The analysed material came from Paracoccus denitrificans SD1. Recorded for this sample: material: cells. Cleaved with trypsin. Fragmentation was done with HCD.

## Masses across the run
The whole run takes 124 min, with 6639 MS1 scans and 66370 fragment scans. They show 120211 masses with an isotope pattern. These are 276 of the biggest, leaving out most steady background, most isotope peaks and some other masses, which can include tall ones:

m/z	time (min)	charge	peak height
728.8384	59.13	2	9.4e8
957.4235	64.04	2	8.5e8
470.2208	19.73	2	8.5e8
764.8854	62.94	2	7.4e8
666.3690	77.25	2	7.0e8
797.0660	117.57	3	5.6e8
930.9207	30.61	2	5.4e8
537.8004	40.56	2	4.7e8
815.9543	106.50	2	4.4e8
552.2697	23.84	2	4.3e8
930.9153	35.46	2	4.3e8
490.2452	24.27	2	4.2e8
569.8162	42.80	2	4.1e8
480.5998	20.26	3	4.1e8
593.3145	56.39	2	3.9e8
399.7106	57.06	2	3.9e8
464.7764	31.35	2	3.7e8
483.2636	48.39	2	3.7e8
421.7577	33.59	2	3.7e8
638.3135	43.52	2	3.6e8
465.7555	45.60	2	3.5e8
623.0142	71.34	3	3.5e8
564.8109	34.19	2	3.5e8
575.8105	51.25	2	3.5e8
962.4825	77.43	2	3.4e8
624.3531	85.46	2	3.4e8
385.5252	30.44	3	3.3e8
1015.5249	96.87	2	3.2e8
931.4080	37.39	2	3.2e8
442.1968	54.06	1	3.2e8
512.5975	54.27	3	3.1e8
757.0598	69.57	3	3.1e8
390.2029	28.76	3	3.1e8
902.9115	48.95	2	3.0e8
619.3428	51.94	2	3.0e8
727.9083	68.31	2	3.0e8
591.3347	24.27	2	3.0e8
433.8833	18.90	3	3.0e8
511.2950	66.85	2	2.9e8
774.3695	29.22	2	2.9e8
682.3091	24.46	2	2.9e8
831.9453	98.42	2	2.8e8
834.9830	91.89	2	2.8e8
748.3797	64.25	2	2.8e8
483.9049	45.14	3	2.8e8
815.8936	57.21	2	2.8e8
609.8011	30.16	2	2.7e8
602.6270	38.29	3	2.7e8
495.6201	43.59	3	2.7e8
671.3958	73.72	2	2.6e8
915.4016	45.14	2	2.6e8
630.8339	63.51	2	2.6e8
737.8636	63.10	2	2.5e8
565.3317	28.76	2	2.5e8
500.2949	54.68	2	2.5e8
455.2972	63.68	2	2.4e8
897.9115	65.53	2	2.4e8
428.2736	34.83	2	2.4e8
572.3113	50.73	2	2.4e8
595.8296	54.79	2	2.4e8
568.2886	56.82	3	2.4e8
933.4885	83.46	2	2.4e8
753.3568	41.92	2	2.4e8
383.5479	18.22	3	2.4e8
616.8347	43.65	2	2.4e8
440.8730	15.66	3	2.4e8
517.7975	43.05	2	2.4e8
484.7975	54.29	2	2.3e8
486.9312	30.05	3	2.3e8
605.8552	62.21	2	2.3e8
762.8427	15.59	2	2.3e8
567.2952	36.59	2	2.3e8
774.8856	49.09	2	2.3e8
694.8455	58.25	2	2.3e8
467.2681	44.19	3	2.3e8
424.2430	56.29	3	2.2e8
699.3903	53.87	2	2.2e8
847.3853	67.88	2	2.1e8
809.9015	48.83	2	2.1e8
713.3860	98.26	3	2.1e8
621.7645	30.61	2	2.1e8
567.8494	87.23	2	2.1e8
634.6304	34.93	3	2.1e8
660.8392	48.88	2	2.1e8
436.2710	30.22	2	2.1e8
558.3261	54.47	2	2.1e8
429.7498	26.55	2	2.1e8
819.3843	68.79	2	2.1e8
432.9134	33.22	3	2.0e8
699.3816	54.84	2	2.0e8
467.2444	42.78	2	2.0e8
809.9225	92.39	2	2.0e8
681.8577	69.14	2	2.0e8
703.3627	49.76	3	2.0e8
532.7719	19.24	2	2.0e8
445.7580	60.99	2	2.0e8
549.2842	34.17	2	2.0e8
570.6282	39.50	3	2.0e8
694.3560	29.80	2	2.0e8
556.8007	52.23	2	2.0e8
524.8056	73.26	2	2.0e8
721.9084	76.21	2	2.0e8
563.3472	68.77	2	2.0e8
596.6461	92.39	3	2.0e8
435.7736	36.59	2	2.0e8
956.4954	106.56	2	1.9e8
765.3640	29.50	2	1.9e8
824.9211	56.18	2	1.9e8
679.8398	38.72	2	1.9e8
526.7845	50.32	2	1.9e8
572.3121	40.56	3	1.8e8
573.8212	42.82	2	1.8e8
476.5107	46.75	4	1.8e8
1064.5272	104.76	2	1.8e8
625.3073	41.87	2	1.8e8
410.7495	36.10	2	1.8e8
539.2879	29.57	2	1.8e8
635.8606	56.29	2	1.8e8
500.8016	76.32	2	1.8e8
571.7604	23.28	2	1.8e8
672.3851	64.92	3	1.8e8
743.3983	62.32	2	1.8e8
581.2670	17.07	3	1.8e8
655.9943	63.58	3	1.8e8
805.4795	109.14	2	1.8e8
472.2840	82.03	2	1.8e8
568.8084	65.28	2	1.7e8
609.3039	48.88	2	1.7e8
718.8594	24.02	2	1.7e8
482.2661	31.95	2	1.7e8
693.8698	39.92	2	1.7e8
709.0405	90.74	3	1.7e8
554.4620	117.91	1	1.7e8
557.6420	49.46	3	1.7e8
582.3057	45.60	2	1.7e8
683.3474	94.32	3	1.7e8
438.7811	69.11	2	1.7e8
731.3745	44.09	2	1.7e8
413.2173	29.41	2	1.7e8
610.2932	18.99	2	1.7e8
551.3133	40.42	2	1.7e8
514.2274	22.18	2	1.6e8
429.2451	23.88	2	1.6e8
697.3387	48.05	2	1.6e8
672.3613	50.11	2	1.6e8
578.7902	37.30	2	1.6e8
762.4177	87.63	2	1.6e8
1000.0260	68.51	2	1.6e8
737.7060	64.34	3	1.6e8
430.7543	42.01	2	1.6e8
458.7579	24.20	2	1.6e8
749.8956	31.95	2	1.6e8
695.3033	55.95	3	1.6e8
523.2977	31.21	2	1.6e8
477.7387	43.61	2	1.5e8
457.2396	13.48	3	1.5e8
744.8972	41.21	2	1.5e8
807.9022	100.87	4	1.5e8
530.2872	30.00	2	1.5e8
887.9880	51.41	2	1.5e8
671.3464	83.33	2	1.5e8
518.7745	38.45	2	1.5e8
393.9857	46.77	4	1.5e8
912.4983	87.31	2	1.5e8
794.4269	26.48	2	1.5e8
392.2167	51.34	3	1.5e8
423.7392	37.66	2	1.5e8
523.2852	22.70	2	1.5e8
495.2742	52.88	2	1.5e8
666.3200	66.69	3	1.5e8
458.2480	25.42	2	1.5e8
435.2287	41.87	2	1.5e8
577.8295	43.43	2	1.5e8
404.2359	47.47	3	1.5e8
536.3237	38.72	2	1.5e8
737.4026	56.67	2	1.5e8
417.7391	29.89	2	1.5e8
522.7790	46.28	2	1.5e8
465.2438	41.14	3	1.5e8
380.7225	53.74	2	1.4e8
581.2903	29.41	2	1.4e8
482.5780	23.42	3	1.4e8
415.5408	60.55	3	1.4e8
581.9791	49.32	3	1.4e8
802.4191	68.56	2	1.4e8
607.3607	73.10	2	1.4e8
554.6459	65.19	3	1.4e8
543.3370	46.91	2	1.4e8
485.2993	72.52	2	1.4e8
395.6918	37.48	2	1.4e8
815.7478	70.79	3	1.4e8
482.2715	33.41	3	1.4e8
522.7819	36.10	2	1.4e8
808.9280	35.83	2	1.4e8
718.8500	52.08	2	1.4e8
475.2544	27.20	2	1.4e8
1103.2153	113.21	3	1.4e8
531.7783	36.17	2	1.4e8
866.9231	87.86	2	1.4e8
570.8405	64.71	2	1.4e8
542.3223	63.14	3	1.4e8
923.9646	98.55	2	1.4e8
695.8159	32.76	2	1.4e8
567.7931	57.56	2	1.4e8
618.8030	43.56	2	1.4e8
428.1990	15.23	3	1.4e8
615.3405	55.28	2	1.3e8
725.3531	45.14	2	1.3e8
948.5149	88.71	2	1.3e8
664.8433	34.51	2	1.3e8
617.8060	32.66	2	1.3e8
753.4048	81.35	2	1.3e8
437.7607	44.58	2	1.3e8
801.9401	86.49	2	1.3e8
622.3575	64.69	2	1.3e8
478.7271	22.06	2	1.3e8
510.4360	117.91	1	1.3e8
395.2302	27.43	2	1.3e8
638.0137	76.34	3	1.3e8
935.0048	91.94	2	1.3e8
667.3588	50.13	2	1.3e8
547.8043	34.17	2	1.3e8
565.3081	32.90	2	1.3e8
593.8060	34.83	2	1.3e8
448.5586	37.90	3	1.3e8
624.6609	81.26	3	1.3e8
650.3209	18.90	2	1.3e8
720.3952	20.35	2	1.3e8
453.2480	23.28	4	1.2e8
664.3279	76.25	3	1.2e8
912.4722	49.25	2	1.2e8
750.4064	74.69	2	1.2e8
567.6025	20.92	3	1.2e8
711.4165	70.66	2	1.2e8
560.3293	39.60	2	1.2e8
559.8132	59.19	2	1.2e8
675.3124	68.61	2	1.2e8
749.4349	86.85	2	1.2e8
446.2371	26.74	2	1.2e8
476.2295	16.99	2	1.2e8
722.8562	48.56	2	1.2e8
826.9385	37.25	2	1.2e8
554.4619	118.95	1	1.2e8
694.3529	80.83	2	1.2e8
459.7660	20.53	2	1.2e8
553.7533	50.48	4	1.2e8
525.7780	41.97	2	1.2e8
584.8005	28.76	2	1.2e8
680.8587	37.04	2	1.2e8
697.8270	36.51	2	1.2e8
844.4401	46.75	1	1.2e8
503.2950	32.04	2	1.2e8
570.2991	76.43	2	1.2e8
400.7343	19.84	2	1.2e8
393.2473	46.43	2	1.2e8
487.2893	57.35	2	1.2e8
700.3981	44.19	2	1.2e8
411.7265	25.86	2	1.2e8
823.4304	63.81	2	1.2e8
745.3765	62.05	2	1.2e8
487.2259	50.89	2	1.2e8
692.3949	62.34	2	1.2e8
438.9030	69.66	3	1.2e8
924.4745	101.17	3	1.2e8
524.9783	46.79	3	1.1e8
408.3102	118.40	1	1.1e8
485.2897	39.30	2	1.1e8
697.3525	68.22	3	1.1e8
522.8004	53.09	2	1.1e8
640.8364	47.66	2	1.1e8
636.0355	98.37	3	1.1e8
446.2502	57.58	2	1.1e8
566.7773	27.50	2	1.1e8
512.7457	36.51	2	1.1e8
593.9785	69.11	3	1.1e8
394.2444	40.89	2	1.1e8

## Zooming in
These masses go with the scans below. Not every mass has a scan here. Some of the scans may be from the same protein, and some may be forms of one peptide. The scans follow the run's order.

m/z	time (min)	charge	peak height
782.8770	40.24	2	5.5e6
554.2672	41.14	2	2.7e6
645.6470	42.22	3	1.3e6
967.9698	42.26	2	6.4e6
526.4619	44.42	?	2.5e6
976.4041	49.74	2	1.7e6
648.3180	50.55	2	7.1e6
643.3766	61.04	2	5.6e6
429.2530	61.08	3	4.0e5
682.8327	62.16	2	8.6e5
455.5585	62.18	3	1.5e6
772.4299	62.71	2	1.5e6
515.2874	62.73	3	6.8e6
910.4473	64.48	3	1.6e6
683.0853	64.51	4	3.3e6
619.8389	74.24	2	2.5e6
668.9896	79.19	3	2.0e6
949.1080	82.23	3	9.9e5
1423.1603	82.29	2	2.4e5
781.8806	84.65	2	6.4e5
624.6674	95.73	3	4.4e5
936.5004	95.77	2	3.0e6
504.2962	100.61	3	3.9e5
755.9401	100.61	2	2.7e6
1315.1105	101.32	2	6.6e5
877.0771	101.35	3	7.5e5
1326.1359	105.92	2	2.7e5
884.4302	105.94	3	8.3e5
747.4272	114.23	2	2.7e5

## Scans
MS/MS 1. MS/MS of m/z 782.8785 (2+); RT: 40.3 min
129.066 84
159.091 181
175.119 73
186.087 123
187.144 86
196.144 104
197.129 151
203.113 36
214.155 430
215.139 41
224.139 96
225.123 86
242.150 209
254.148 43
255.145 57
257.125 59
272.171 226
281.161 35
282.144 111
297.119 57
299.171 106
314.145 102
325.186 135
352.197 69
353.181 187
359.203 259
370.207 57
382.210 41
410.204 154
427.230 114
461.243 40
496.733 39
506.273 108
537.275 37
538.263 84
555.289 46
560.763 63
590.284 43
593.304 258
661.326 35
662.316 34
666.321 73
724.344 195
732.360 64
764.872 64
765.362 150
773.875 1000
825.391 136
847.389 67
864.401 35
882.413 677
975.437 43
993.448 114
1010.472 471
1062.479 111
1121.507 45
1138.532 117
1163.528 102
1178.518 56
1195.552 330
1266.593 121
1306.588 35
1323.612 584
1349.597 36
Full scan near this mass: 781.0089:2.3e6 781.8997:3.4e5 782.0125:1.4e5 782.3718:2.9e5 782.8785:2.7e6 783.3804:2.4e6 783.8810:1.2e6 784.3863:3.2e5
Fragment annotation:
- 129.066: GA internal
- 175.119: y1
- 186.087: GQ internal
- 214.155: a2
- 224.139: b2-H2O
- 225.123: b2-NH3
- 242.150: b2
- 255.145: y2-NH3
- 257.125: QQ internal
- 272.171: y2
- 281.161: b3-H2O
- 282.144: b3-NH3
- 299.171: b3
- 314.145: GQQ internal
- 352.197: b4-H2O
- 353.181: b4-NH3
- 359.203: y3
- 370.207: b4
- 410.204: b5-NH3
- 427.230: b5
- 496.733: y9-H2O++
- 506.273: y4
- 537.275: b6-H2O
- 538.263: b6-NH3
- 555.289: b6
- 560.763: y10-H2O++
- 593.304: y5
- 666.321: b7-NH3
- 724.344: y6
- 773.875: precursor-H2O++
- 825.391: y7
- 864.401: y8-H2O
- 882.413: y8
- 993.448: y9-NH3
- 1010.472: y9
- 1121.507: y10-NH3
- 1138.532: y10
- 1178.518: y11-NH3
- 1195.552: y11
- 1266.593: y12
- 1306.588: y13-NH3
- 1323.612: y13
Proposed peptide: QLGAGQQGTMSFSPR
P(correct): 0.99
Apparently also in the isolation window: TLWTSQDAAEATGGR (2+, m/z 782.37): b2 215.139, y5 461.243, y7 661.326, y8 732.360, y9 847.389, y11 1062.479, y12 1163.528

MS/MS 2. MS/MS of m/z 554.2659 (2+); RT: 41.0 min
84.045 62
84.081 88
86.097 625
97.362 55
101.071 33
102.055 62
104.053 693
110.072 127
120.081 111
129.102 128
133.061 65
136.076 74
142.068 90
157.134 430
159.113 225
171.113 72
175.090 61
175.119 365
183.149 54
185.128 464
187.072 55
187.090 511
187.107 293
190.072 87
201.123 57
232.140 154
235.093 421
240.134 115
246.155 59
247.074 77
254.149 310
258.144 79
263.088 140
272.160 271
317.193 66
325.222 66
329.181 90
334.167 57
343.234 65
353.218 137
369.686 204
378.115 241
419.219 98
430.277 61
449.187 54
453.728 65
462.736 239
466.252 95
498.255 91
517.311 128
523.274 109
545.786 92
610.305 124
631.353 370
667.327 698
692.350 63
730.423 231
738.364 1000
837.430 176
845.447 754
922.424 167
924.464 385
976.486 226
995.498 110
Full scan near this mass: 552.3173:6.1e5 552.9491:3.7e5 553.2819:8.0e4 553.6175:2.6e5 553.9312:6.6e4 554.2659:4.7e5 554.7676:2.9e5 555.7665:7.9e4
Fragment annotation:
- 86.097: immonium L/I
- 104.053: immonium M
- 175.119: y1
- 235.093: a2
- 246.155: y2
- 254.149: SLA-H2O internal
- 263.088: b2
- 272.160: SLA internal
- 317.193: y3
- 378.115: b3
- 430.277: y4
- 517.311: y5
- 631.353: y6
- 730.423: y7
- 845.447: y8
- 976.486: y9
Proposed peptide: MMDVNSLAAR
P(correct): 0.99

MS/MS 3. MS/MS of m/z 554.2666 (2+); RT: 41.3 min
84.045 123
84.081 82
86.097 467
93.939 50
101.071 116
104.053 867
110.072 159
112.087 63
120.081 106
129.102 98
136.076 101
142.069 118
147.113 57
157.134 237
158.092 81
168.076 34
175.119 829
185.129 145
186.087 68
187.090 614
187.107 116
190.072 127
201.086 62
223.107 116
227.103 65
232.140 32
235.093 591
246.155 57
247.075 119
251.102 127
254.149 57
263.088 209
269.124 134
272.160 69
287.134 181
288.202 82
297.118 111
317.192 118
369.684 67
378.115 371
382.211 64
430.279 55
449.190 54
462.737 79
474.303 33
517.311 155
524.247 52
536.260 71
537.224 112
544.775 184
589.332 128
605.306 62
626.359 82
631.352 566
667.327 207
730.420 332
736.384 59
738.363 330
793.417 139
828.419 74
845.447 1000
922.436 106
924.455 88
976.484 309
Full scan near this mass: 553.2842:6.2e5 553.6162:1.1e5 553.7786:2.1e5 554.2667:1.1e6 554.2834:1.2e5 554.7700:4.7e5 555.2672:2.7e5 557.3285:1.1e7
The same precursor as scan 2 and at about the same time. Recurring here: that scan's y2, y3, y4, y5, y6, y7, y8 and y9.
Fragment annotation:
- 86.097: immonium L/I
- 104.053: immonium M
- 112.087: immonium R-NH3
- 157.134: LA-CO internal
- 158.092: y1-NH3
- 175.119: y1
- 185.129: LA internal
- 235.093: a2
- 246.155: y2
- 247.075: MD internal
- 254.149: SLA-H2O internal
- 263.088: b2
- 272.160: SLA internal
- 317.192: y3
- 378.115: b3
- 430.279: y4
- 517.311: y5
- 631.352: y6
- 730.420: y7
- 828.419: y8-NH3
- 845.447: y8
- 976.484: y9
Proposed peptide: MMDVNSLAAR
P(correct): 0.99

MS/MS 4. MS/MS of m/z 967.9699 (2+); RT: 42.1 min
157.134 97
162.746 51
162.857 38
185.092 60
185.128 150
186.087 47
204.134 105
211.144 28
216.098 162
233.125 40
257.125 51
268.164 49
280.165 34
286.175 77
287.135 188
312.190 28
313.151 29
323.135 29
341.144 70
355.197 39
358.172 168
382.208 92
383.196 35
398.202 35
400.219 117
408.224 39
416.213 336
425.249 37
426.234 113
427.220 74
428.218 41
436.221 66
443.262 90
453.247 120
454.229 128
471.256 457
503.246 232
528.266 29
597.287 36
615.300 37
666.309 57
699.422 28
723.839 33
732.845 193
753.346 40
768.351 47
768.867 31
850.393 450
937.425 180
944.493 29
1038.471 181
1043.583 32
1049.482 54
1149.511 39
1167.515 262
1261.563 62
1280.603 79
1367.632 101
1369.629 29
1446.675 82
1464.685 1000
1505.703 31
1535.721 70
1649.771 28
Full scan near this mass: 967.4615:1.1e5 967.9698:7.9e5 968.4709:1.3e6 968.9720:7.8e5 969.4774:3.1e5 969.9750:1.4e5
Fragment annotation:
- 157.134: a2
- 185.092: PS internal
- 185.128: b2
- 186.087: NA internal
- 204.134: y2
- 216.098: TN internal
- 268.164: b3-H2O
- 286.175: b3
- 287.135: TNA internal
- 382.208: b4-H2O
- 383.196: b4-NH3
- 398.202: y4-H2O
- 400.219: b4
- 416.213: y4
- 427.220: PSIE internal
- 443.262: a5
- 453.247: b5-H2O
- 454.229: b5-NH3
- 471.256: b5
- 503.246: y5
- 528.266: PSIET internal
- 615.300: PSIETS internal
- 666.309: y6
- 723.839: y14-H2O++
- 732.845: y14++
- 753.346: y7
- 850.393: y8
- 937.425: y9
- 1038.471: y10
- 1149.511: y11-H2O
- 1167.515: y11
- 1280.603: y12
- 1367.632: y13
- 1446.675: y14-H2O
- 1464.685: y14
- 1535.721: y15
- 1649.771: y16
Proposed peptide: ALTNAPSIETSPSYSPDGK
P(correct): 0.99

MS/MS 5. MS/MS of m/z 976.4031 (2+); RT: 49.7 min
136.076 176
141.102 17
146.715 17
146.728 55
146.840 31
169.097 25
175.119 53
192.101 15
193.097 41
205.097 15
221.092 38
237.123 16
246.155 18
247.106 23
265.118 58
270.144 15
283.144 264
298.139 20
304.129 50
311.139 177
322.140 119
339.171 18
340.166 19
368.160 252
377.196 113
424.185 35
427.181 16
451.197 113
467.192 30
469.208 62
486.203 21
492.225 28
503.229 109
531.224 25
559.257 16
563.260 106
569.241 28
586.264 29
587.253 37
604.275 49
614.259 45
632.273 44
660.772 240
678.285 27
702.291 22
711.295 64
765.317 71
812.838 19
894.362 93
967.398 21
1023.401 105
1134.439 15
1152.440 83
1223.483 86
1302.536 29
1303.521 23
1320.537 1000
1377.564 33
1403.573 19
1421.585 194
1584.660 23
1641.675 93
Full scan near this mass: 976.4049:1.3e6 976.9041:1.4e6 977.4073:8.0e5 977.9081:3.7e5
Fragment annotation:
- 136.076: immonium Y
- 141.102: PA-CO internal
- 169.097: PA internal
- 175.119: y1
- 193.097: GY-CO internal
- 205.097: FG internal
- 221.092: GY internal
- 237.123: YT-CO internal
- 246.155: y2
- 247.106: YT-H2O internal
- 265.118: YT internal
- 270.144: TPA internal
- 283.144: a2
- 298.139: PAE internal
- 304.129: GYT-H2O internal
- 311.139: b2
- 322.140: GYT internal
- 340.166: a3
- 368.160: b3
- 377.196: y3
- 427.181: PAEE internal
- 469.208: FGYT internal
- 492.225: y4
- 503.229: a4
- 531.224: b4
- 563.260: y5
- 604.275: a5
- 614.259: b5-H2O
- 632.273: b5
- 660.772: y12++
- 678.285: y6
- 702.291: y13-H2O++
- 711.295: y13++
- 765.317: y7
- 894.362: y8
- 967.398: precursor-H2O++
- 1023.401: y9
- 1134.439: y10-H2O
- 1152.440: y10
- 1223.483: y11
- 1302.536: y12-H2O
- 1303.521: y12-NH3
- 1320.537: y12
- 1403.573: y13-H2O
- 1421.585: y13
- 1584.660: y14
- 1641.675: y15
Proposed peptide: YFGYTPAEEESDADMAR
P(correct): 0.99

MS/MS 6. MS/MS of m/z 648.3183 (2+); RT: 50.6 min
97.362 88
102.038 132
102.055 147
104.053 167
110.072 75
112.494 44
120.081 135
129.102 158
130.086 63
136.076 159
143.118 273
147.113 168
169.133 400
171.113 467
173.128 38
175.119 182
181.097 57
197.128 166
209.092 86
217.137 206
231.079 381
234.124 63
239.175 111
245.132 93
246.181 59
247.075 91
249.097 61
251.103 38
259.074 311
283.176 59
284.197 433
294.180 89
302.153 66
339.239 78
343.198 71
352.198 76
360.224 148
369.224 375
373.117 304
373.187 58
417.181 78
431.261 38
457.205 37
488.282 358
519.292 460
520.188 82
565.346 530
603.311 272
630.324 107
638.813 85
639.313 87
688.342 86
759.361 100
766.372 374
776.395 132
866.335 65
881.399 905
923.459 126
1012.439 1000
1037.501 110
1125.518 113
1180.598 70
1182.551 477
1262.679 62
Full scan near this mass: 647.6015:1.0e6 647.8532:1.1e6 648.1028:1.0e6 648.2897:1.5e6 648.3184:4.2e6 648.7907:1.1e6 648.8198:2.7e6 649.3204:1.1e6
Fragment annotation:
- 104.053: immonium M
- 129.102: y1-H2O
- 130.086: y1-NH3
- 136.076: immonium Y
- 143.118: a2
- 147.113: y1
- 171.113: b2
- 217.137: IM-CO internal
- 245.132: IM internal
- 246.181: y2
- 247.075: MD internal
- 284.197: b3
- 302.153: GIM internal
- 343.198: y3-NH3
- 360.224: y3
- 417.181: GIMD internal
- 431.261: y4
- 488.282: y5
- 603.311: y6
- 639.313: precursor-H2O++
- 766.372: y7
- 881.399: y8
- 1012.439: y9
- 1125.518: y10
- 1182.551: y11
Proposed peptide: IGIMDYDGANVK
P(correct): 0.99

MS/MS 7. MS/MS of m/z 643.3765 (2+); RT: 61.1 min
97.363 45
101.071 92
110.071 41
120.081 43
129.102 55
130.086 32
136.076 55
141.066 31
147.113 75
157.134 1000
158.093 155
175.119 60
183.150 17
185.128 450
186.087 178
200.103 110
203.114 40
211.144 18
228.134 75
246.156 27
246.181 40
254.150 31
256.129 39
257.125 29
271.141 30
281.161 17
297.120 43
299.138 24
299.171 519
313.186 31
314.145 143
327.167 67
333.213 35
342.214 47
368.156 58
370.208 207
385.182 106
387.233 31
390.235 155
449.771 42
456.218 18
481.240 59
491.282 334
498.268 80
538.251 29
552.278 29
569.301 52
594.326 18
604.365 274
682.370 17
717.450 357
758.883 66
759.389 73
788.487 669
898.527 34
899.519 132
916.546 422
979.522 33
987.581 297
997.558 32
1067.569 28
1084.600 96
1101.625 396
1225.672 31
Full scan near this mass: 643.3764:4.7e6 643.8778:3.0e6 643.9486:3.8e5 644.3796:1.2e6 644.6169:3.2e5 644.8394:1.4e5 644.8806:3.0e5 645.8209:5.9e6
Fragment annotation:
- 101.071: immonium Q
- 129.102: y1-H2O
- 130.086: y1-NH3
- 147.113: y1
- 157.134: a2
- 158.093: NA-CO internal
- 185.128: b2
- 186.087: NA internal
- 200.103: AQ internal
- 228.134: IN internal
- 246.181: y2
- 271.141: AQA internal
- 281.161: b3-H2O
- 299.171: b3
- 313.186: QAL internal
- 314.145: NAQ internal
- 333.213: y3
- 342.214: a4
- 370.208: b4
- 385.182: NAQA internal
- 390.235: y4
- 449.771: y9-H2O++
- 481.240: b5-NH3
- 491.282: y5
- 498.268: b5
- 552.278: b6-NH3
- 569.301: b6
- 604.365: y6
- 717.450: y7
- 788.487: y8
- 898.527: y9-H2O
- 899.519: y9-NH3
- 916.546: y9
- 987.581: y10
- 1084.600: y11-NH3
- 1101.625: y11
Proposed peptide: AINAQALITGSVK
P(correct): 0.99

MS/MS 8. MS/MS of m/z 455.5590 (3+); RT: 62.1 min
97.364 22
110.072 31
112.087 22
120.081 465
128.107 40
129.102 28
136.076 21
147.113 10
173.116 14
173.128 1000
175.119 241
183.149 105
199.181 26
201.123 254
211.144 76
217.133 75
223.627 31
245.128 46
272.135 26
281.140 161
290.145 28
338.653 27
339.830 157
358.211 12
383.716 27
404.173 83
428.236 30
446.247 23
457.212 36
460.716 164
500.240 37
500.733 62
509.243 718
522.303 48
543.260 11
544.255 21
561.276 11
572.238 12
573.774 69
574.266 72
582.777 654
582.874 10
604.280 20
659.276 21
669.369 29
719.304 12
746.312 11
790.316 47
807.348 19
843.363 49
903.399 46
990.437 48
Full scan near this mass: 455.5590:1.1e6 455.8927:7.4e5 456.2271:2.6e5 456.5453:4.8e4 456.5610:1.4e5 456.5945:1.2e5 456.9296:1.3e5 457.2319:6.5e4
Fragment annotation:
- 112.087: immonium R-NH3
- 120.081: immonium F
- 173.128: a2
- 175.119: y1
- 183.149: PL-CO internal
- 201.123: b2
- 211.144: PL internal
- 217.133: FP-CO internal
- 223.627: y3++
- 245.128: FP internal
- 272.135: y2-H2O
- 281.140: y4++
- 290.145: y2
- 338.653: y5++
- 339.830: y8+++
- 358.211: IFP internal
- 404.173: y6++
- 428.236: y3-H2O
- 446.247: y3
- 457.212: PLMD internal
- 460.716: y7++
- 500.240: y8-H2O++
- 500.733: y8-NH3++
- 509.243: y8++
- 543.260: y4-H2O
- 561.276: y4
- 572.238: PLMDD internal
- 573.774: y9-H2O++
- 574.266: y9-NH3++
- 582.777: y9++
- 659.276: y5-NH3
- 790.316: y6-NH3
- 807.348: y6
- 903.399: y7-NH3
Proposed peptide: SIFPLMDDRDR
P(correct): 0.99

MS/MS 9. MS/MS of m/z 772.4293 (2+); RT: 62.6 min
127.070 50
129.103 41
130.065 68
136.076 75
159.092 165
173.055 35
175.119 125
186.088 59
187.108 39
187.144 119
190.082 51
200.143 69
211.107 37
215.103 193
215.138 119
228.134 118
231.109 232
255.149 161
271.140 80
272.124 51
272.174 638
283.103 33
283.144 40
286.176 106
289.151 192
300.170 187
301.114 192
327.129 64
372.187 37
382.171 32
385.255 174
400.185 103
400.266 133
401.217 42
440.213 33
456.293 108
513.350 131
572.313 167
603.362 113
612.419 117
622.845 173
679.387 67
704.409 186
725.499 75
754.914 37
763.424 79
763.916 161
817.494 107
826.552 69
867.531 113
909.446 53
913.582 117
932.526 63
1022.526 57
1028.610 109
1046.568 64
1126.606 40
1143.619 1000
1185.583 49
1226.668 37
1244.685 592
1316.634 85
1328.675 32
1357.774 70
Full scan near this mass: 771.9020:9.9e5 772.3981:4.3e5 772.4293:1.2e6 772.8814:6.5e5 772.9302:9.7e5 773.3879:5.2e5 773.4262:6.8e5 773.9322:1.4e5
Fragment annotation:
- 159.092: immonium W
- 175.119: y1
- 187.144: LT-CO internal
- 215.138: LT internal
- 272.174: y2
- 300.170: b2
- 400.266: y3
- 401.217: b3
- 513.350: y4
- 612.419: y5
- 622.845: y11++
- 679.387: y12++
- 725.499: y6
- 763.424: precursor-H2O++
- 763.916: precursor-NH3++
- 826.552: y7
- 913.582: y8
- 1028.610: y9
- 1126.606: y10-NH3
- 1226.668: y11-H2O
- 1244.685: y11
- 1357.774: y12
Proposed peptide: WLTDDSTLVLKPR
P(correct): 0.99

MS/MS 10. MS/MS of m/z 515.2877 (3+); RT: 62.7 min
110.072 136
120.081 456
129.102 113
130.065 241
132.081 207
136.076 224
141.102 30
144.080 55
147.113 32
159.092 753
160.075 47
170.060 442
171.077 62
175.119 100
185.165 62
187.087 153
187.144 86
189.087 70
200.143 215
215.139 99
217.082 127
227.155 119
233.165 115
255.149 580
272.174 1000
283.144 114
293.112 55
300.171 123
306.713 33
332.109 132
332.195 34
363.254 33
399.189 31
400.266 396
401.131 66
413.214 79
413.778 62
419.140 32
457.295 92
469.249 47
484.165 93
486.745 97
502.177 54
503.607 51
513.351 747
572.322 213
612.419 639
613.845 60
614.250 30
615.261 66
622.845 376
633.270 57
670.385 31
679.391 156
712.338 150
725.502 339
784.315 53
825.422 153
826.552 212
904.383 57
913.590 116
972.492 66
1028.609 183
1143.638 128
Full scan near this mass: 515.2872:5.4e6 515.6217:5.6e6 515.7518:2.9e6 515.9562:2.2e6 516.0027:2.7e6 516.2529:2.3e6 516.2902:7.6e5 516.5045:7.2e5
Same neutral mass as scan 9, at another charge and at about the same time. The peaks in common include that scan's y4, y5, y6, y7, y8, y9, y11++ and y12++.
Fragment annotation:
- 159.092: immonium W
- 171.077: ST-H2O internal
- 175.119: y1
- 187.144: LT-CO internal
- 189.087: ST internal
- 215.139: LT internal
- 217.082: TD internal
- 272.174: y2
- 300.171: b2
- 306.713: y5++
- 332.109: TDD internal
- 363.254: y6++
- 400.266: y3
- 413.778: y7++
- 419.140: TDDS internal
- 457.295: y8++
- 513.351: y4
- 572.322: y10++
- 612.419: y5
- 613.845: y11-H2O++
- 622.845: y11++
- 670.385: y12-H2O++
- 679.391: y12++
- 725.502: y6
- 826.552: y7
- 913.590: y8
- 1028.609: y9
- 1143.638: y10
Proposed peptide: WLTDDSTLVLKPR
P(correct): 0.99
Apparently also in the isolation window: APEHFTYELFLDQHGQK (4+, m/z 515.75): y1 147.113, y3 332.195, y4 469.249, y6 712.338, y7 825.422, y8 972.492

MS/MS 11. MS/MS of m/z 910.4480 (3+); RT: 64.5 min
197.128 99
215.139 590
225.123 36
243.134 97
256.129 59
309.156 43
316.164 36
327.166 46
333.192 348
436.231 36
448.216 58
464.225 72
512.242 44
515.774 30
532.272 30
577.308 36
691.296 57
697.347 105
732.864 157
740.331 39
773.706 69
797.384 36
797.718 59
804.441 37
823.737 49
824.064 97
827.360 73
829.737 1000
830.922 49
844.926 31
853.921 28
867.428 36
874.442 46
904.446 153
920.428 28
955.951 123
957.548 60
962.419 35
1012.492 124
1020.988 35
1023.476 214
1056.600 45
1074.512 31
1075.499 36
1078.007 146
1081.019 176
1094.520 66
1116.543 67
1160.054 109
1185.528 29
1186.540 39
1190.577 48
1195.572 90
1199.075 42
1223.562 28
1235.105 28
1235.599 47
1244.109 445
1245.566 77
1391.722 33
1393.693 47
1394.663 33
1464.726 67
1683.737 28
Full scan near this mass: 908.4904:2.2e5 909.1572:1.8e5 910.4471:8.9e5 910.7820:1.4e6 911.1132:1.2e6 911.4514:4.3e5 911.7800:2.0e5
Fragment annotation:
- 197.128: PV internal
- 215.139: a2
- 225.123: b2-H2O
- 243.134: b2
- 256.129: PAS internal
- 316.164: y2-NH3
- 327.166: PASA internal
- 333.192: y2
- 448.216: y3
- 464.225: PASAH internal
- 512.242: y8++
- 577.308: PASAHI internal
- 691.296: PVSYED internal
- 740.331: y5
- 797.384: y21+++
- 797.718: y21+++ iso1
- 827.360: y6
- 829.737: y22+++
- 844.926: b16-H2O++
- 853.921: b16++
- 867.428: y23+++
- 904.446: precursor-H2O+++
- 920.428: y15++
- 955.951: y16++
- 1012.492: y17++
- 1023.476: y8
- 1081.019: y18++
- 1094.520: y9
- 1116.543: y19++
- 1160.054: y20++
- 1190.577: b22-NH3++
- 1195.572: y21++
- 1199.075: b22++
- 1223.562: y10
- 1235.105: y22-H2O++
- 1235.599: y22-NH3++
- 1244.109: y22++
- 1683.737: y14
Proposed peptide: EIPASAHIARPESFEAPVSYEDWK
P(correct): 0.99

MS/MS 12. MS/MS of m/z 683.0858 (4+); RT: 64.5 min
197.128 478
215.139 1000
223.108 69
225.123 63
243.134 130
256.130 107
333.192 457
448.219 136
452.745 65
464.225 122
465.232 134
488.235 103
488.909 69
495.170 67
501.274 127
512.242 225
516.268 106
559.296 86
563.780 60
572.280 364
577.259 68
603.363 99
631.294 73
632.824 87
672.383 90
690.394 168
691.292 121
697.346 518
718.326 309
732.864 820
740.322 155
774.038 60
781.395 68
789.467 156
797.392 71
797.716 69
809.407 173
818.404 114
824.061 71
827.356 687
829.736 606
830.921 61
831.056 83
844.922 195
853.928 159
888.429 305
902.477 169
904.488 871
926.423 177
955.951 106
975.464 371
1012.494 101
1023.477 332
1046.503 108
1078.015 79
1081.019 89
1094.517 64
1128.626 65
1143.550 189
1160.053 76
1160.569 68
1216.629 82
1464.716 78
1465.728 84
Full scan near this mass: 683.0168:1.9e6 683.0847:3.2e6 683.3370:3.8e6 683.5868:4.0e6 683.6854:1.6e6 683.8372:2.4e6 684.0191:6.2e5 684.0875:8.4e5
The same neutral mass as scan 11, at another charge and at about the same time. Shared peaks include scan 11's y8++, y9, y16++, y17++, y18++, y20++, y21+++ and y22+++.
Fragment annotation:
- 197.128: PV internal
- 215.139: a2
- 225.123: b2-H2O
- 243.134: b2
- 256.130: PAS internal
- 333.192: y2
- 448.219: y3
- 464.225: PASAH internal
- 495.170: SYED internal
- 512.242: y8++
- 577.259: y4
- 691.292: PVSYED internal
- 740.322: y5
- 797.392: y21+++
- 809.407: b15-H2O++
- 818.404: b15++
- 827.356: y6
- 829.736: y22+++
- 844.922: b16-H2O++
- 853.928: b16++
- 926.423: y7
- 955.951: y16++
- 1012.494: y17++
- 1023.477: y8
- 1081.019: y18++
- 1094.517: y9
- 1160.053: y20++
Proposed peptide: EIPASAHIARPESFEAPVSYEDWK
P(correct): 0.99

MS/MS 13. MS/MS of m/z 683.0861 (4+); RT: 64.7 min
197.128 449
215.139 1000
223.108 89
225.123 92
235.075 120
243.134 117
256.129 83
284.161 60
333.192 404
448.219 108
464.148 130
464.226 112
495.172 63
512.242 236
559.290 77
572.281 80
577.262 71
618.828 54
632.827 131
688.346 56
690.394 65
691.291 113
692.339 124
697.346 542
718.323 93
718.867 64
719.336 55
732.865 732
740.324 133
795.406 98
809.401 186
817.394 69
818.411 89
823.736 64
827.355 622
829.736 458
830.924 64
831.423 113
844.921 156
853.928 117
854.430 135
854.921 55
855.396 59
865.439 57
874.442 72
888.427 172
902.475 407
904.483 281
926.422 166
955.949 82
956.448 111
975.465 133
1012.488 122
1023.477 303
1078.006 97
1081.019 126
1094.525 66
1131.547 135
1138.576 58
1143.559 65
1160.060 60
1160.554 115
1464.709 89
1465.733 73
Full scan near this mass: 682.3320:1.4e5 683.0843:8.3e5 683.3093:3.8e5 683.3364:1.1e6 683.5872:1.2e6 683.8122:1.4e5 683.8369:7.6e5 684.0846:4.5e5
Same precursor as scan 12 and at about the same time. The peaks in common include that scan's y8, y8++, y9, y16++, y17++, y18++, y20++ and y22+++.
Fragment annotation:
- 197.128: PV internal
- 215.139: a2
- 225.123: b2-H2O
- 243.134: b2
- 256.129: PAS internal
- 284.161: PVS internal
- 333.192: y2
- 448.219: y3
- 464.226: PASAH internal
- 495.172: SYED internal
- 512.242: y8++
- 577.262: y4
- 688.346: b7-H2O
- 691.291: PVSYED internal
- 740.324: y5
- 809.401: b15-H2O++
- 818.411: b15++
- 827.355: y6
- 829.736: y22+++
- 844.921: b16-H2O++
- 853.928: b16++
- 854.430: b16++ iso1
- 926.422: y7
- 955.949: y16++
- 956.448: y16++ iso1
- 1012.488: y17++
- 1023.477: y8
- 1081.019: y18++
- 1094.525: y9
- 1160.060: y20++
- 1160.554: y20++ iso1
Proposed peptide: EIPASAHIARPESFEAPVSYEDWK
P(correct): 0.99

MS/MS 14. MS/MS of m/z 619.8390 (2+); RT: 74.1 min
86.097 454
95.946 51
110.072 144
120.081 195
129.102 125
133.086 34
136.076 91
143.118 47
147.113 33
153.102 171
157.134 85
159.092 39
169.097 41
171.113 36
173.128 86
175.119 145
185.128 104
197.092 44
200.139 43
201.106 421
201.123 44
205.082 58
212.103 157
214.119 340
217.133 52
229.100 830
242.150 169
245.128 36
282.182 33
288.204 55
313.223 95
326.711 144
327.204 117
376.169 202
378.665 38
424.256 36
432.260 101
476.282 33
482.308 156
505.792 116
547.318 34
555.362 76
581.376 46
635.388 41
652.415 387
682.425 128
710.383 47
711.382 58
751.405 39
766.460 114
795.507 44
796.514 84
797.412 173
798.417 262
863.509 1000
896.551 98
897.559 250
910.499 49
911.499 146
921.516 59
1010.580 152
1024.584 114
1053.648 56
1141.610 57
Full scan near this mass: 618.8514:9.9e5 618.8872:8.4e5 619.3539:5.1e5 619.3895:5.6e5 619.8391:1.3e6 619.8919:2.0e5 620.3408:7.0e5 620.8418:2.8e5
Fragment annotation:
- 86.097: immonium L/I
- 120.081: immonium F
- 143.118: GL-CO internal
- 171.113: GL internal
- 175.119: y1
- 201.106: a2
- 212.103: PN internal
- 217.133: FP-CO internal
- 229.100: b2
- 245.128: FP internal
- 288.204: y2
- 326.711: y6++
- 376.169: b3
- 432.260: y8++
- 505.792: y9++
- 555.362: y5
- 635.388: y6-NH3
- 652.415: y6
- 766.460: y7
- 863.509: y8
- 1010.580: y9
- 1141.610: y10
Proposed peptide: PMFPNPPGLLR
P(correct): 0.99

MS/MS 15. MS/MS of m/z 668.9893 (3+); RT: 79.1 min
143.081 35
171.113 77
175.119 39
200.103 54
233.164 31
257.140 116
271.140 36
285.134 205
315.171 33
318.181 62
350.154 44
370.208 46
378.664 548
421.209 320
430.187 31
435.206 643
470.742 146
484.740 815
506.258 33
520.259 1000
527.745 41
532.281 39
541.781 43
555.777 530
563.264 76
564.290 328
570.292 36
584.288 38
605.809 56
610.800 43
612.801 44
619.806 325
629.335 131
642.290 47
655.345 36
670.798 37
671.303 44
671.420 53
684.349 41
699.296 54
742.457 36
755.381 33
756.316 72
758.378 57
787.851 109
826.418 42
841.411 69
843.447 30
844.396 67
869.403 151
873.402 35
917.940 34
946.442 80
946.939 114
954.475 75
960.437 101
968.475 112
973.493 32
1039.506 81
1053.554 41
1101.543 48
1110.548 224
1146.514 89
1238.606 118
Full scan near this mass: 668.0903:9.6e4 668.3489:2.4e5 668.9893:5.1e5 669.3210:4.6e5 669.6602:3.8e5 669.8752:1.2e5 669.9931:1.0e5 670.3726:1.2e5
Fragment annotation:
- 171.113: b2
- 175.119: y1
- 315.171: y6++
- 318.181: b3
- 532.281: y5
- 563.264: y15+++
- 629.335: y6
- 642.290: y11++
- 670.798: y12++
- 671.303: y12++ iso1
- 758.378: y7
- 787.851: y14++
- 844.396: y15++
- 873.402: y8
- 946.442: y17++
- 946.939: y17++ iso1
- 960.437: y9
- 1146.514: y10
Proposed peptide: IGFLSFGHWSDEPASQAR
P(correct): 0.90

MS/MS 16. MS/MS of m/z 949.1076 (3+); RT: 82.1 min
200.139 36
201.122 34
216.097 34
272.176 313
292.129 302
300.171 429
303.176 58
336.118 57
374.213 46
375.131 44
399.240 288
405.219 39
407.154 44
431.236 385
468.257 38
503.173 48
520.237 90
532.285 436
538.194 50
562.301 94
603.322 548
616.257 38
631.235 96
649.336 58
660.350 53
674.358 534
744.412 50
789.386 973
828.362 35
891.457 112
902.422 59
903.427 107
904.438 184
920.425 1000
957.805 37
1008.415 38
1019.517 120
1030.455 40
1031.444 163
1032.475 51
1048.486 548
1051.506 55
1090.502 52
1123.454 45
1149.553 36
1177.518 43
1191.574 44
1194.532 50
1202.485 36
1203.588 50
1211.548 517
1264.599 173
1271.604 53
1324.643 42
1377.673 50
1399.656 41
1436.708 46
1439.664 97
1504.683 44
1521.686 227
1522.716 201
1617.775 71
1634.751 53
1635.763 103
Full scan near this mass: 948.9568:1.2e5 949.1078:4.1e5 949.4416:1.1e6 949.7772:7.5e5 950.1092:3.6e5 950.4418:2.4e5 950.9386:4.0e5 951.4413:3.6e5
Fragment annotation:
- 201.122: SL internal
- 216.097: NT internal
- 272.176: a2
- 292.129: YQ internal
- 300.171: b2
- 303.176: y2
- 374.213: y3
- 375.131: QMD internal
- 399.240: b3
- 431.236: y4
- 520.237: DIYQ internal
- 532.285: y5
- 538.194: YQMD internal
- 562.301: b4
- 603.322: y6
- 649.336: b5
- 674.358: y7
- 744.412: b6-H2O
- 789.386: y8
- 891.457: b7
- 902.422: y9-H2O
- 920.425: y9
- 1019.517: b8
- 1048.486: y10
- 1191.574: b10
- 1194.532: y11-NH3
- 1211.548: y11
- 1324.643: y12
- 1439.664: y13
- 1521.686: b13
Proposed peptide: WIVYSLEQN[Deamidated]GNTDIYQMDAATGAQR
P(correct): 0.85
Lower-ranked matches: WIVYSLEQNGN[Deamidated]TDIYQMDAATGAQR (prob. 0.05)

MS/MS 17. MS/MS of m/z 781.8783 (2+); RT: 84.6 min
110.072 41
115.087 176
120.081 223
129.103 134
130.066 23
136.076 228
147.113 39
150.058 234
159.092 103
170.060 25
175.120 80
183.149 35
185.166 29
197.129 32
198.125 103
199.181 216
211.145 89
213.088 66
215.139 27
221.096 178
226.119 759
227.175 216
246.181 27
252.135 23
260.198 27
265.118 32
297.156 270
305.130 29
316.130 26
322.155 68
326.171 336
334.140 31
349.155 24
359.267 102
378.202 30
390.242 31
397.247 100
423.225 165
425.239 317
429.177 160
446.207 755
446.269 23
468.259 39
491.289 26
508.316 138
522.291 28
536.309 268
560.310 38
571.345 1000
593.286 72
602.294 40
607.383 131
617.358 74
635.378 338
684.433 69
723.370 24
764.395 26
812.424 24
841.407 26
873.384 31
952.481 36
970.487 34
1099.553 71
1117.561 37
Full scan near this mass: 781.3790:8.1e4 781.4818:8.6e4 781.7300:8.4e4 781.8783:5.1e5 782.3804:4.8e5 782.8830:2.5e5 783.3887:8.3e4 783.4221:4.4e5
Fragment annotation:
- 120.081: immonium F
- 136.076: immonium Y
- 150.058: y1
- 199.181: a2
- 221.096: y2
- 227.175: b2
- 297.156: PQA internal
- 349.155: y3
- 378.202: LYT internal
- 390.242: b3
- 429.177: y4-NH3
- 446.207: y4
- 491.289: b4
- 560.310: b5-H2O
- 593.286: y5
- 723.370: b6-H2O
- 812.424: b7
- 952.481: b9-H2O
- 970.487: b9
- 1099.553: b10-H2O
- 1117.561: b10
Proposed peptide: LLYTSYATGFPQAM
P(correct): 0.99

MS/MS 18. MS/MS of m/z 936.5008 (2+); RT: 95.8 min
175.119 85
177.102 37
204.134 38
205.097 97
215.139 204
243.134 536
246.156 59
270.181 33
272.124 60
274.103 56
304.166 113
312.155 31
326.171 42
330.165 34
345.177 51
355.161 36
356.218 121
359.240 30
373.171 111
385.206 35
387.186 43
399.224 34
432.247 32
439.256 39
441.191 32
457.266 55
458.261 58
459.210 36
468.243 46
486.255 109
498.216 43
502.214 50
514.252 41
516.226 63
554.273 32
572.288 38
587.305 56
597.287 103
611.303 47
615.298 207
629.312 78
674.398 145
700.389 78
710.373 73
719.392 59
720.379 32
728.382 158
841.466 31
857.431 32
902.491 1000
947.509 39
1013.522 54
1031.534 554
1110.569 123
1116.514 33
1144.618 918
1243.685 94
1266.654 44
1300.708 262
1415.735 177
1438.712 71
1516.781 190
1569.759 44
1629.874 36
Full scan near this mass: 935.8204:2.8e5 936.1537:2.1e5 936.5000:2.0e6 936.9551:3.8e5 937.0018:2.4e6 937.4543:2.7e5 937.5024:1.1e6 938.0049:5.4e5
Fragment annotation:
- 175.119: y1
- 215.139: a2
- 243.134: b2
- 246.156: y2
- 270.181: GVI internal
- 272.124: DGV internal
- 274.103: TDG internal
- 312.155: ITD-H2O internal
- 330.165: ITD internal
- 356.218: b3
- 359.240: y3
- 373.171: TDGV internal
- 385.206: DGVI internal
- 387.186: ITDG internal
- 399.224: GVIE internal
- 439.256: b4-H2O
- 457.266: b4
- 459.210: EITD internal
- 572.288: b5
- 611.303: b6-H2O
- 629.312: b6
- 674.398: y6
- 700.389: a7
- 710.373: b7-H2O
- 728.382: b7
- 841.466: b8
- 902.491: y8
- 1013.522: y9-H2O
- 1031.534: y9
- 1144.618: y10
- 1243.685: y11
- 1300.708: y12
- 1415.735: y13
- 1516.781: y14
- 1629.874: y15
Proposed peptide: IEITDGVIEPMPFAIAR
P(correct): 0.99
Apparently also in the isolation window: GFVMGDGVYEVTSVLDGK (2+, m/z 936.96): y2 204.134, b2 205.097, b3 304.166, y4 432.247, y7 719.392, y9 947.509, y10 1110.569, y12 1266.654, y14 1438.712

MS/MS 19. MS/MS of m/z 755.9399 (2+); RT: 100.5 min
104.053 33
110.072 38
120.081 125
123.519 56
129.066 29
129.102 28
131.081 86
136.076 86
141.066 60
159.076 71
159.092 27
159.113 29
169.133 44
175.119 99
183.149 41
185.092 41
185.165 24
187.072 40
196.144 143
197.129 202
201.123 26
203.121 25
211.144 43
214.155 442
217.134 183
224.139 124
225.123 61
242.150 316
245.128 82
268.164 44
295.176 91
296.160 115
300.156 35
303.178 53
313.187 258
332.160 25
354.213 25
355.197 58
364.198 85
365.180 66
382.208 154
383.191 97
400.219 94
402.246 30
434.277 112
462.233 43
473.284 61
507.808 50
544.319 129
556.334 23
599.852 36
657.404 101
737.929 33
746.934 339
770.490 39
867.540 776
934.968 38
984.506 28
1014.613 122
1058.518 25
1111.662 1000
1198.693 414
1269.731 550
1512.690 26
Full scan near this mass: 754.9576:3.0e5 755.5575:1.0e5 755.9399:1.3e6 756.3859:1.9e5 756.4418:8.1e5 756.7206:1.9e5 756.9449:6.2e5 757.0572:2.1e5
Fragment annotation:
- 120.081: immonium F
- 129.066: GA internal
- 131.081: AS-CO internal
- 141.066: AS-H2O internal
- 159.076: AS internal
- 175.119: y1
- 183.149: PL-CO internal
- 185.092: SP internal
- 211.144: PL internal
- 214.155: a2
- 217.134: PF-CO internal
- 224.139: b2-H2O
- 225.123: b2-NH3
- 242.150: b2
- 245.128: PF internal
- 295.176: b3-H2O
- 296.160: b3-NH3
- 303.178: y3
- 313.187: b3
- 332.160: SPF internal
- 382.208: b4-H2O
- 383.191: b4-NH3
- 400.219: b4
- 402.246: y4
- 434.277: y9++
- 473.284: y5
- 507.808: y10++
- 544.319: y6
- 556.334: y11++
- 599.852: y12++
- 657.404: y7
- 746.934: precursor-H2O++
- 770.490: y8
- 867.540: y9
- 1014.613: y10
- 1111.662: y11
- 1198.693: y12
- 1269.731: y13
Proposed peptide: QLASPFPLLAAVGAR
P(correct): 0.99

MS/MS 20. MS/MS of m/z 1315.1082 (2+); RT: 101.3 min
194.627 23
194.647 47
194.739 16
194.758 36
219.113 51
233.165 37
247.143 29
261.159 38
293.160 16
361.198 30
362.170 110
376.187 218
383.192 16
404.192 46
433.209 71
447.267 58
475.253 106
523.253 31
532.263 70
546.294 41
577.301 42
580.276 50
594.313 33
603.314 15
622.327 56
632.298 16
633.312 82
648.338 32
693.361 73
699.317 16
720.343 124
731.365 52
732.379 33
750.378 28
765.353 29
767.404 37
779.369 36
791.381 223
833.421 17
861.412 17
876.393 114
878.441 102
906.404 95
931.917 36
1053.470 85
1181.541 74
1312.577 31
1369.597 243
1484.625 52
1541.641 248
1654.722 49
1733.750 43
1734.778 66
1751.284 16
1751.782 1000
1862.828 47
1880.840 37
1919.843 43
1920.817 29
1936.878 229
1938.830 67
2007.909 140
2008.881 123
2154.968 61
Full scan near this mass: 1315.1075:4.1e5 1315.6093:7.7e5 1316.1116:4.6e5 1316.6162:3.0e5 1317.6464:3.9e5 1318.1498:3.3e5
Fragment annotation:
- 219.113: FA internal
- 233.165: a2
- 247.143: VF internal
- 261.159: b2
- 361.198: y2
- 362.170: FDV internal
- 376.187: b3
- 383.192: PLGD internal
- 404.192: FAGQ internal
- 433.209: DVFA internal
- 475.253: b4
- 532.263: y4
- 622.327: b5
- 633.312: y5
- 693.361: b6
- 720.343: y6
- 732.379: b7-H2O
- 750.378: b7
- 791.381: y7
- 861.412: b8-NH3
- 876.393: y16++
- 878.441: b8
- 906.404: y8
- 931.917: y17-NH3++
- 1053.470: y9
- 1181.541: y10
- 1312.577: y11
- 1369.597: y12
- 1484.625: y13
- 1541.641: y14
- 1654.722: y15
- 1733.750: y16-H2O
- 1734.778: y16-NH3
- 1751.782: y16
- 1862.828: y17-NH3
- 1919.843: y18-NH3
- 1936.878: y18
- 2007.909: y19
- 2154.968: b21
Proposed peptide: LFDVFAGQPLGDGMQFDASTGNWR
P(correct): 0.99

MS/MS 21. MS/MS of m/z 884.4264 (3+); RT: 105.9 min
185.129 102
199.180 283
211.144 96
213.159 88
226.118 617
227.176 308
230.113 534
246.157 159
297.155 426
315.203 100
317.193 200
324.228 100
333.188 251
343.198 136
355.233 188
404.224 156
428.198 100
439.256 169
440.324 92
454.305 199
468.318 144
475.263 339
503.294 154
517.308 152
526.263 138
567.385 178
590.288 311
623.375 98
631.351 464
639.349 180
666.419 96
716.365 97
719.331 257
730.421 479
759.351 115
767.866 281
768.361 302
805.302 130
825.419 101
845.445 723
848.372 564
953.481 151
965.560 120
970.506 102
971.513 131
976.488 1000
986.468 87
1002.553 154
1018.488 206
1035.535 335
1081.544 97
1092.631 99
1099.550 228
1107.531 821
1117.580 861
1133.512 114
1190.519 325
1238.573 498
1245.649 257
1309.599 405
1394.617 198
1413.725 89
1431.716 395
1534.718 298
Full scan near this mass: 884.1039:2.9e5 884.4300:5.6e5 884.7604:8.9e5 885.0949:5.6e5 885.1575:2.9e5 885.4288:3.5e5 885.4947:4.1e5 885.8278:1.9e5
Against scan 17, this peptide measures about 1088.52 Da heavier. The peaks in common include scan 17's b2. Shifted by that mass: scan 17's y1 to 1238.573 (y11 here), y2 to 1309.599 (y12 here), y4 to 1534.718 (y14 here).
Fragment annotation:
- 185.129: LA internal
- 199.180: a2
- 226.118: PQ internal
- 227.176: b2
- 230.113: ATG internal
- 246.157: y2
- 297.155: PQA internal
- 317.193: y3
- 343.198: SLAA internal
- 428.198: PQAM internal
- 517.308: y5
- 631.351: y6
- 719.331: y13++
- 730.421: y7
- 759.351: y14-NH3++
- 767.866: y14++
- 768.361: y14++ iso1
- 845.445: y8
- 976.488: y9
- 1099.550: b10-H2O
- 1107.531: y10
- 1238.573: y11
- 1309.599: y12
- 1413.725: b13
- 1534.718: y14
Proposed peptide: LLYTSYATGFPQAMMMDVNSLAAR
P(correct): 0.99

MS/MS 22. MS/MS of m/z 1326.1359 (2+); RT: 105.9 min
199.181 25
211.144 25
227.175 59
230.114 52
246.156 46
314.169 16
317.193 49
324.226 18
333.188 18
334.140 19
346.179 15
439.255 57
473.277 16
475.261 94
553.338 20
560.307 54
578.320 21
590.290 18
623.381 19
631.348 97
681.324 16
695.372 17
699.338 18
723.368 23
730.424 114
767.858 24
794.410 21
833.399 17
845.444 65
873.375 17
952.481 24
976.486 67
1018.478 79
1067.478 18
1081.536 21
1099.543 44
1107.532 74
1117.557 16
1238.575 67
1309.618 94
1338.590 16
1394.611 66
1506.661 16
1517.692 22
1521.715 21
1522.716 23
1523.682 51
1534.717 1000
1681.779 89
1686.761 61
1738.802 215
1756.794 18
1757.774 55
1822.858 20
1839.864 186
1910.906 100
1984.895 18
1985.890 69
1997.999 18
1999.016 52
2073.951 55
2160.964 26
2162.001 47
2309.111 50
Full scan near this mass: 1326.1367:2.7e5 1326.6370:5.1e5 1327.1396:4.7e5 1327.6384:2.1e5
Same neutral mass as scan 21, at another charge and at about the same time. Recurring here: scan 21's y7, y8, y9, y10, y11, y12, y14 and y14++.
Fragment annotation:
- 199.181: a2
- 227.175: b2
- 230.114: ATG internal
- 246.156: y2
- 317.193: y3
- 473.277: b4-H2O
- 560.307: b5-H2O
- 578.320: b5
- 631.348: y6
- 723.368: b6-H2O
- 730.424: y7
- 767.858: y14++
- 794.410: b7-H2O
- 845.444: y8
- 952.481: b9-H2O
- 976.486: y9
- 1099.543: b10-H2O
- 1107.532: y10
- 1117.557: b10
- 1238.575: y11
- 1309.618: y12
- 1517.692: y14-NH3
- 1534.717: y14
- 1681.779: y15
- 1738.802: y16
- 1822.858: y17-NH3
- 1839.864: y17
- 1910.906: y18
- 2073.951: y19
- 2160.964: y20
Proposed peptide: LLYTSYATGFPQAMMMDVNSLAAR
P(correct): 0.99

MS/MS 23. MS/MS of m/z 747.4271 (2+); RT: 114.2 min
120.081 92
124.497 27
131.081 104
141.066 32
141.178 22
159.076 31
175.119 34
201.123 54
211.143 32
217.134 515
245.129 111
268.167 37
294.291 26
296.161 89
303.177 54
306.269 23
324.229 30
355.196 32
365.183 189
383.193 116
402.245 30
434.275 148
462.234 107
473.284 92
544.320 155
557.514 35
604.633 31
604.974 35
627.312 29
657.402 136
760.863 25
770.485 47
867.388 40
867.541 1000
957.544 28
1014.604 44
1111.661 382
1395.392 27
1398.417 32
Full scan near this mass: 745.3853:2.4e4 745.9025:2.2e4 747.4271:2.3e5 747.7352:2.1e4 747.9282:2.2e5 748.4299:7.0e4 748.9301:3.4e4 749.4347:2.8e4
Relative to scan 19, this peptide measures about 17.03 Da lighter. Recurring here: scan 19's y5, y6, y7, y8, y9, y9++, y10 and y11. Moved by the same mass: that scan's b3 to 296.161, b4 to 383.193.
Fragment annotation:
- 120.081: immonium F
- 131.081: AS-CO internal
- 141.066: AS-H2O internal
- 159.076: AS internal
- 175.119: y1
- 211.143: PL internal
- 217.134: PF-CO internal
- 245.129: PF internal
- 268.167: a3
- 296.161: b3
- 303.177: y3
- 324.229: PLL internal
- 355.196: a4
- 365.183: b4-H2O
- 383.193: b4
- 402.245: y4
- 434.275: y9++
- 462.234: b5-H2O
- 473.284: y5
- 544.320: y6
- 627.312: b6
- 657.402: y7
- 770.485: y8
- 867.541: y9
- 1014.604: y10
- 1111.661: y11
Proposed peptide: [Gln->pyro-Glu]-QLASPFPLLAAVGAR
P(correct): 0.99

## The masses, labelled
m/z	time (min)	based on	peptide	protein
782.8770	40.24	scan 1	QLGAGQQGTMSFSPR	tolB
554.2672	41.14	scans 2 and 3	MMDVNSLAAR	tolB
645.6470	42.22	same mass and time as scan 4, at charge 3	ALTNAPSIETSPSYSPDGK	tolB
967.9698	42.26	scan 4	ALTNAPSIETSPSYSPDGK	tolB
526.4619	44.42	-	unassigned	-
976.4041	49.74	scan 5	YFGYTPAEEESDADMAR	Luciferase family protein (A1AYU6)
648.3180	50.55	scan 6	IGIMDYDGANVK	tolB
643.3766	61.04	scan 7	AINAQALITGSVK	tolB
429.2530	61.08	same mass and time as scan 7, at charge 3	AINAQALITGSVK	tolB
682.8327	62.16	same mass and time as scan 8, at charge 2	SIFPLMDDRDR	Luciferase family protein (A1AYU6)
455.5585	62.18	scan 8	SIFPLMDDRDR	Luciferase family protein (A1AYU6)
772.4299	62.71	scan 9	WLTDDSTLVLKPR	tolB
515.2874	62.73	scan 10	WLTDDSTLVLKPR	tolB
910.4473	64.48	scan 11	EIPASAHIARPESFEAPVSYEDWK	tolB
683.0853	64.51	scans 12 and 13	EIPASAHIARPESFEAPVSYEDWK	tolB
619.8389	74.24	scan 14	PMFPNPPGLLR	Luciferase family protein (A1AYU6)
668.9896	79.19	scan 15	IGFLSFGHWSDEPASQAR	Luciferase family protein (A1AYU6)
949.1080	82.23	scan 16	WIVYSLEQN[Deamidated]GNTDIYQMDAATGAQR	tolB
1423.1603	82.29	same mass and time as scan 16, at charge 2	WIVYSLEQN[Deamidated]GNTDIYQMDAATGAQR	tolB
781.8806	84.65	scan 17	LLYTSYATGFPQAM	tolB
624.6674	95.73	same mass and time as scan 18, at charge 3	IEITDGVIEPMPFAIAR	tolB
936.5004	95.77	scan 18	IEITDGVIEPMPFAIAR	tolB
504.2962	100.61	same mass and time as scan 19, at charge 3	QLASPFPLLAAVGAR	Luciferase family protein (A1AYU6)
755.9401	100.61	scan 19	QLASPFPLLAAVGAR	Luciferase family protein (A1AYU6)
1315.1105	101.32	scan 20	LFDVFAGQPLGDGMQFDASTGNWR	tolB
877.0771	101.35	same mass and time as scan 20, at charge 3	LFDVFAGQPLGDGMQFDASTGNWR	tolB
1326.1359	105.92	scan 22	LLYTSYATGFPQAMMMDVNSLAAR	tolB
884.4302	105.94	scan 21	LLYTSYATGFPQAMMMDVNSLAAR	tolB
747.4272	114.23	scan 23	[Gln->pyro-Glu]-QLASPFPLLAAVGAR	Luciferase family protein (A1AYU6)

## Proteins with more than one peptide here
- Scans 1, 2, 3, 4, 6, 7, 9, 10, 11, 12, 13, 16, 17, 18, 20, 21 and 22: 12 peptides of Tol-Pal system protein TolB (tolB, A1AZV4). These scans cover residues 50-66, 96-132, 144-167, 208-232, 240-278 and 285-328 of its 461 residues.
- Scans 5, 8, 14, 15, 19 and 23: 5 peptides of Luciferase family protein (Pden_0326, A1AYU6). These scans cover residues 9-26, 60-74, 128-144, 166-176 and 253-263 of its 344 residues.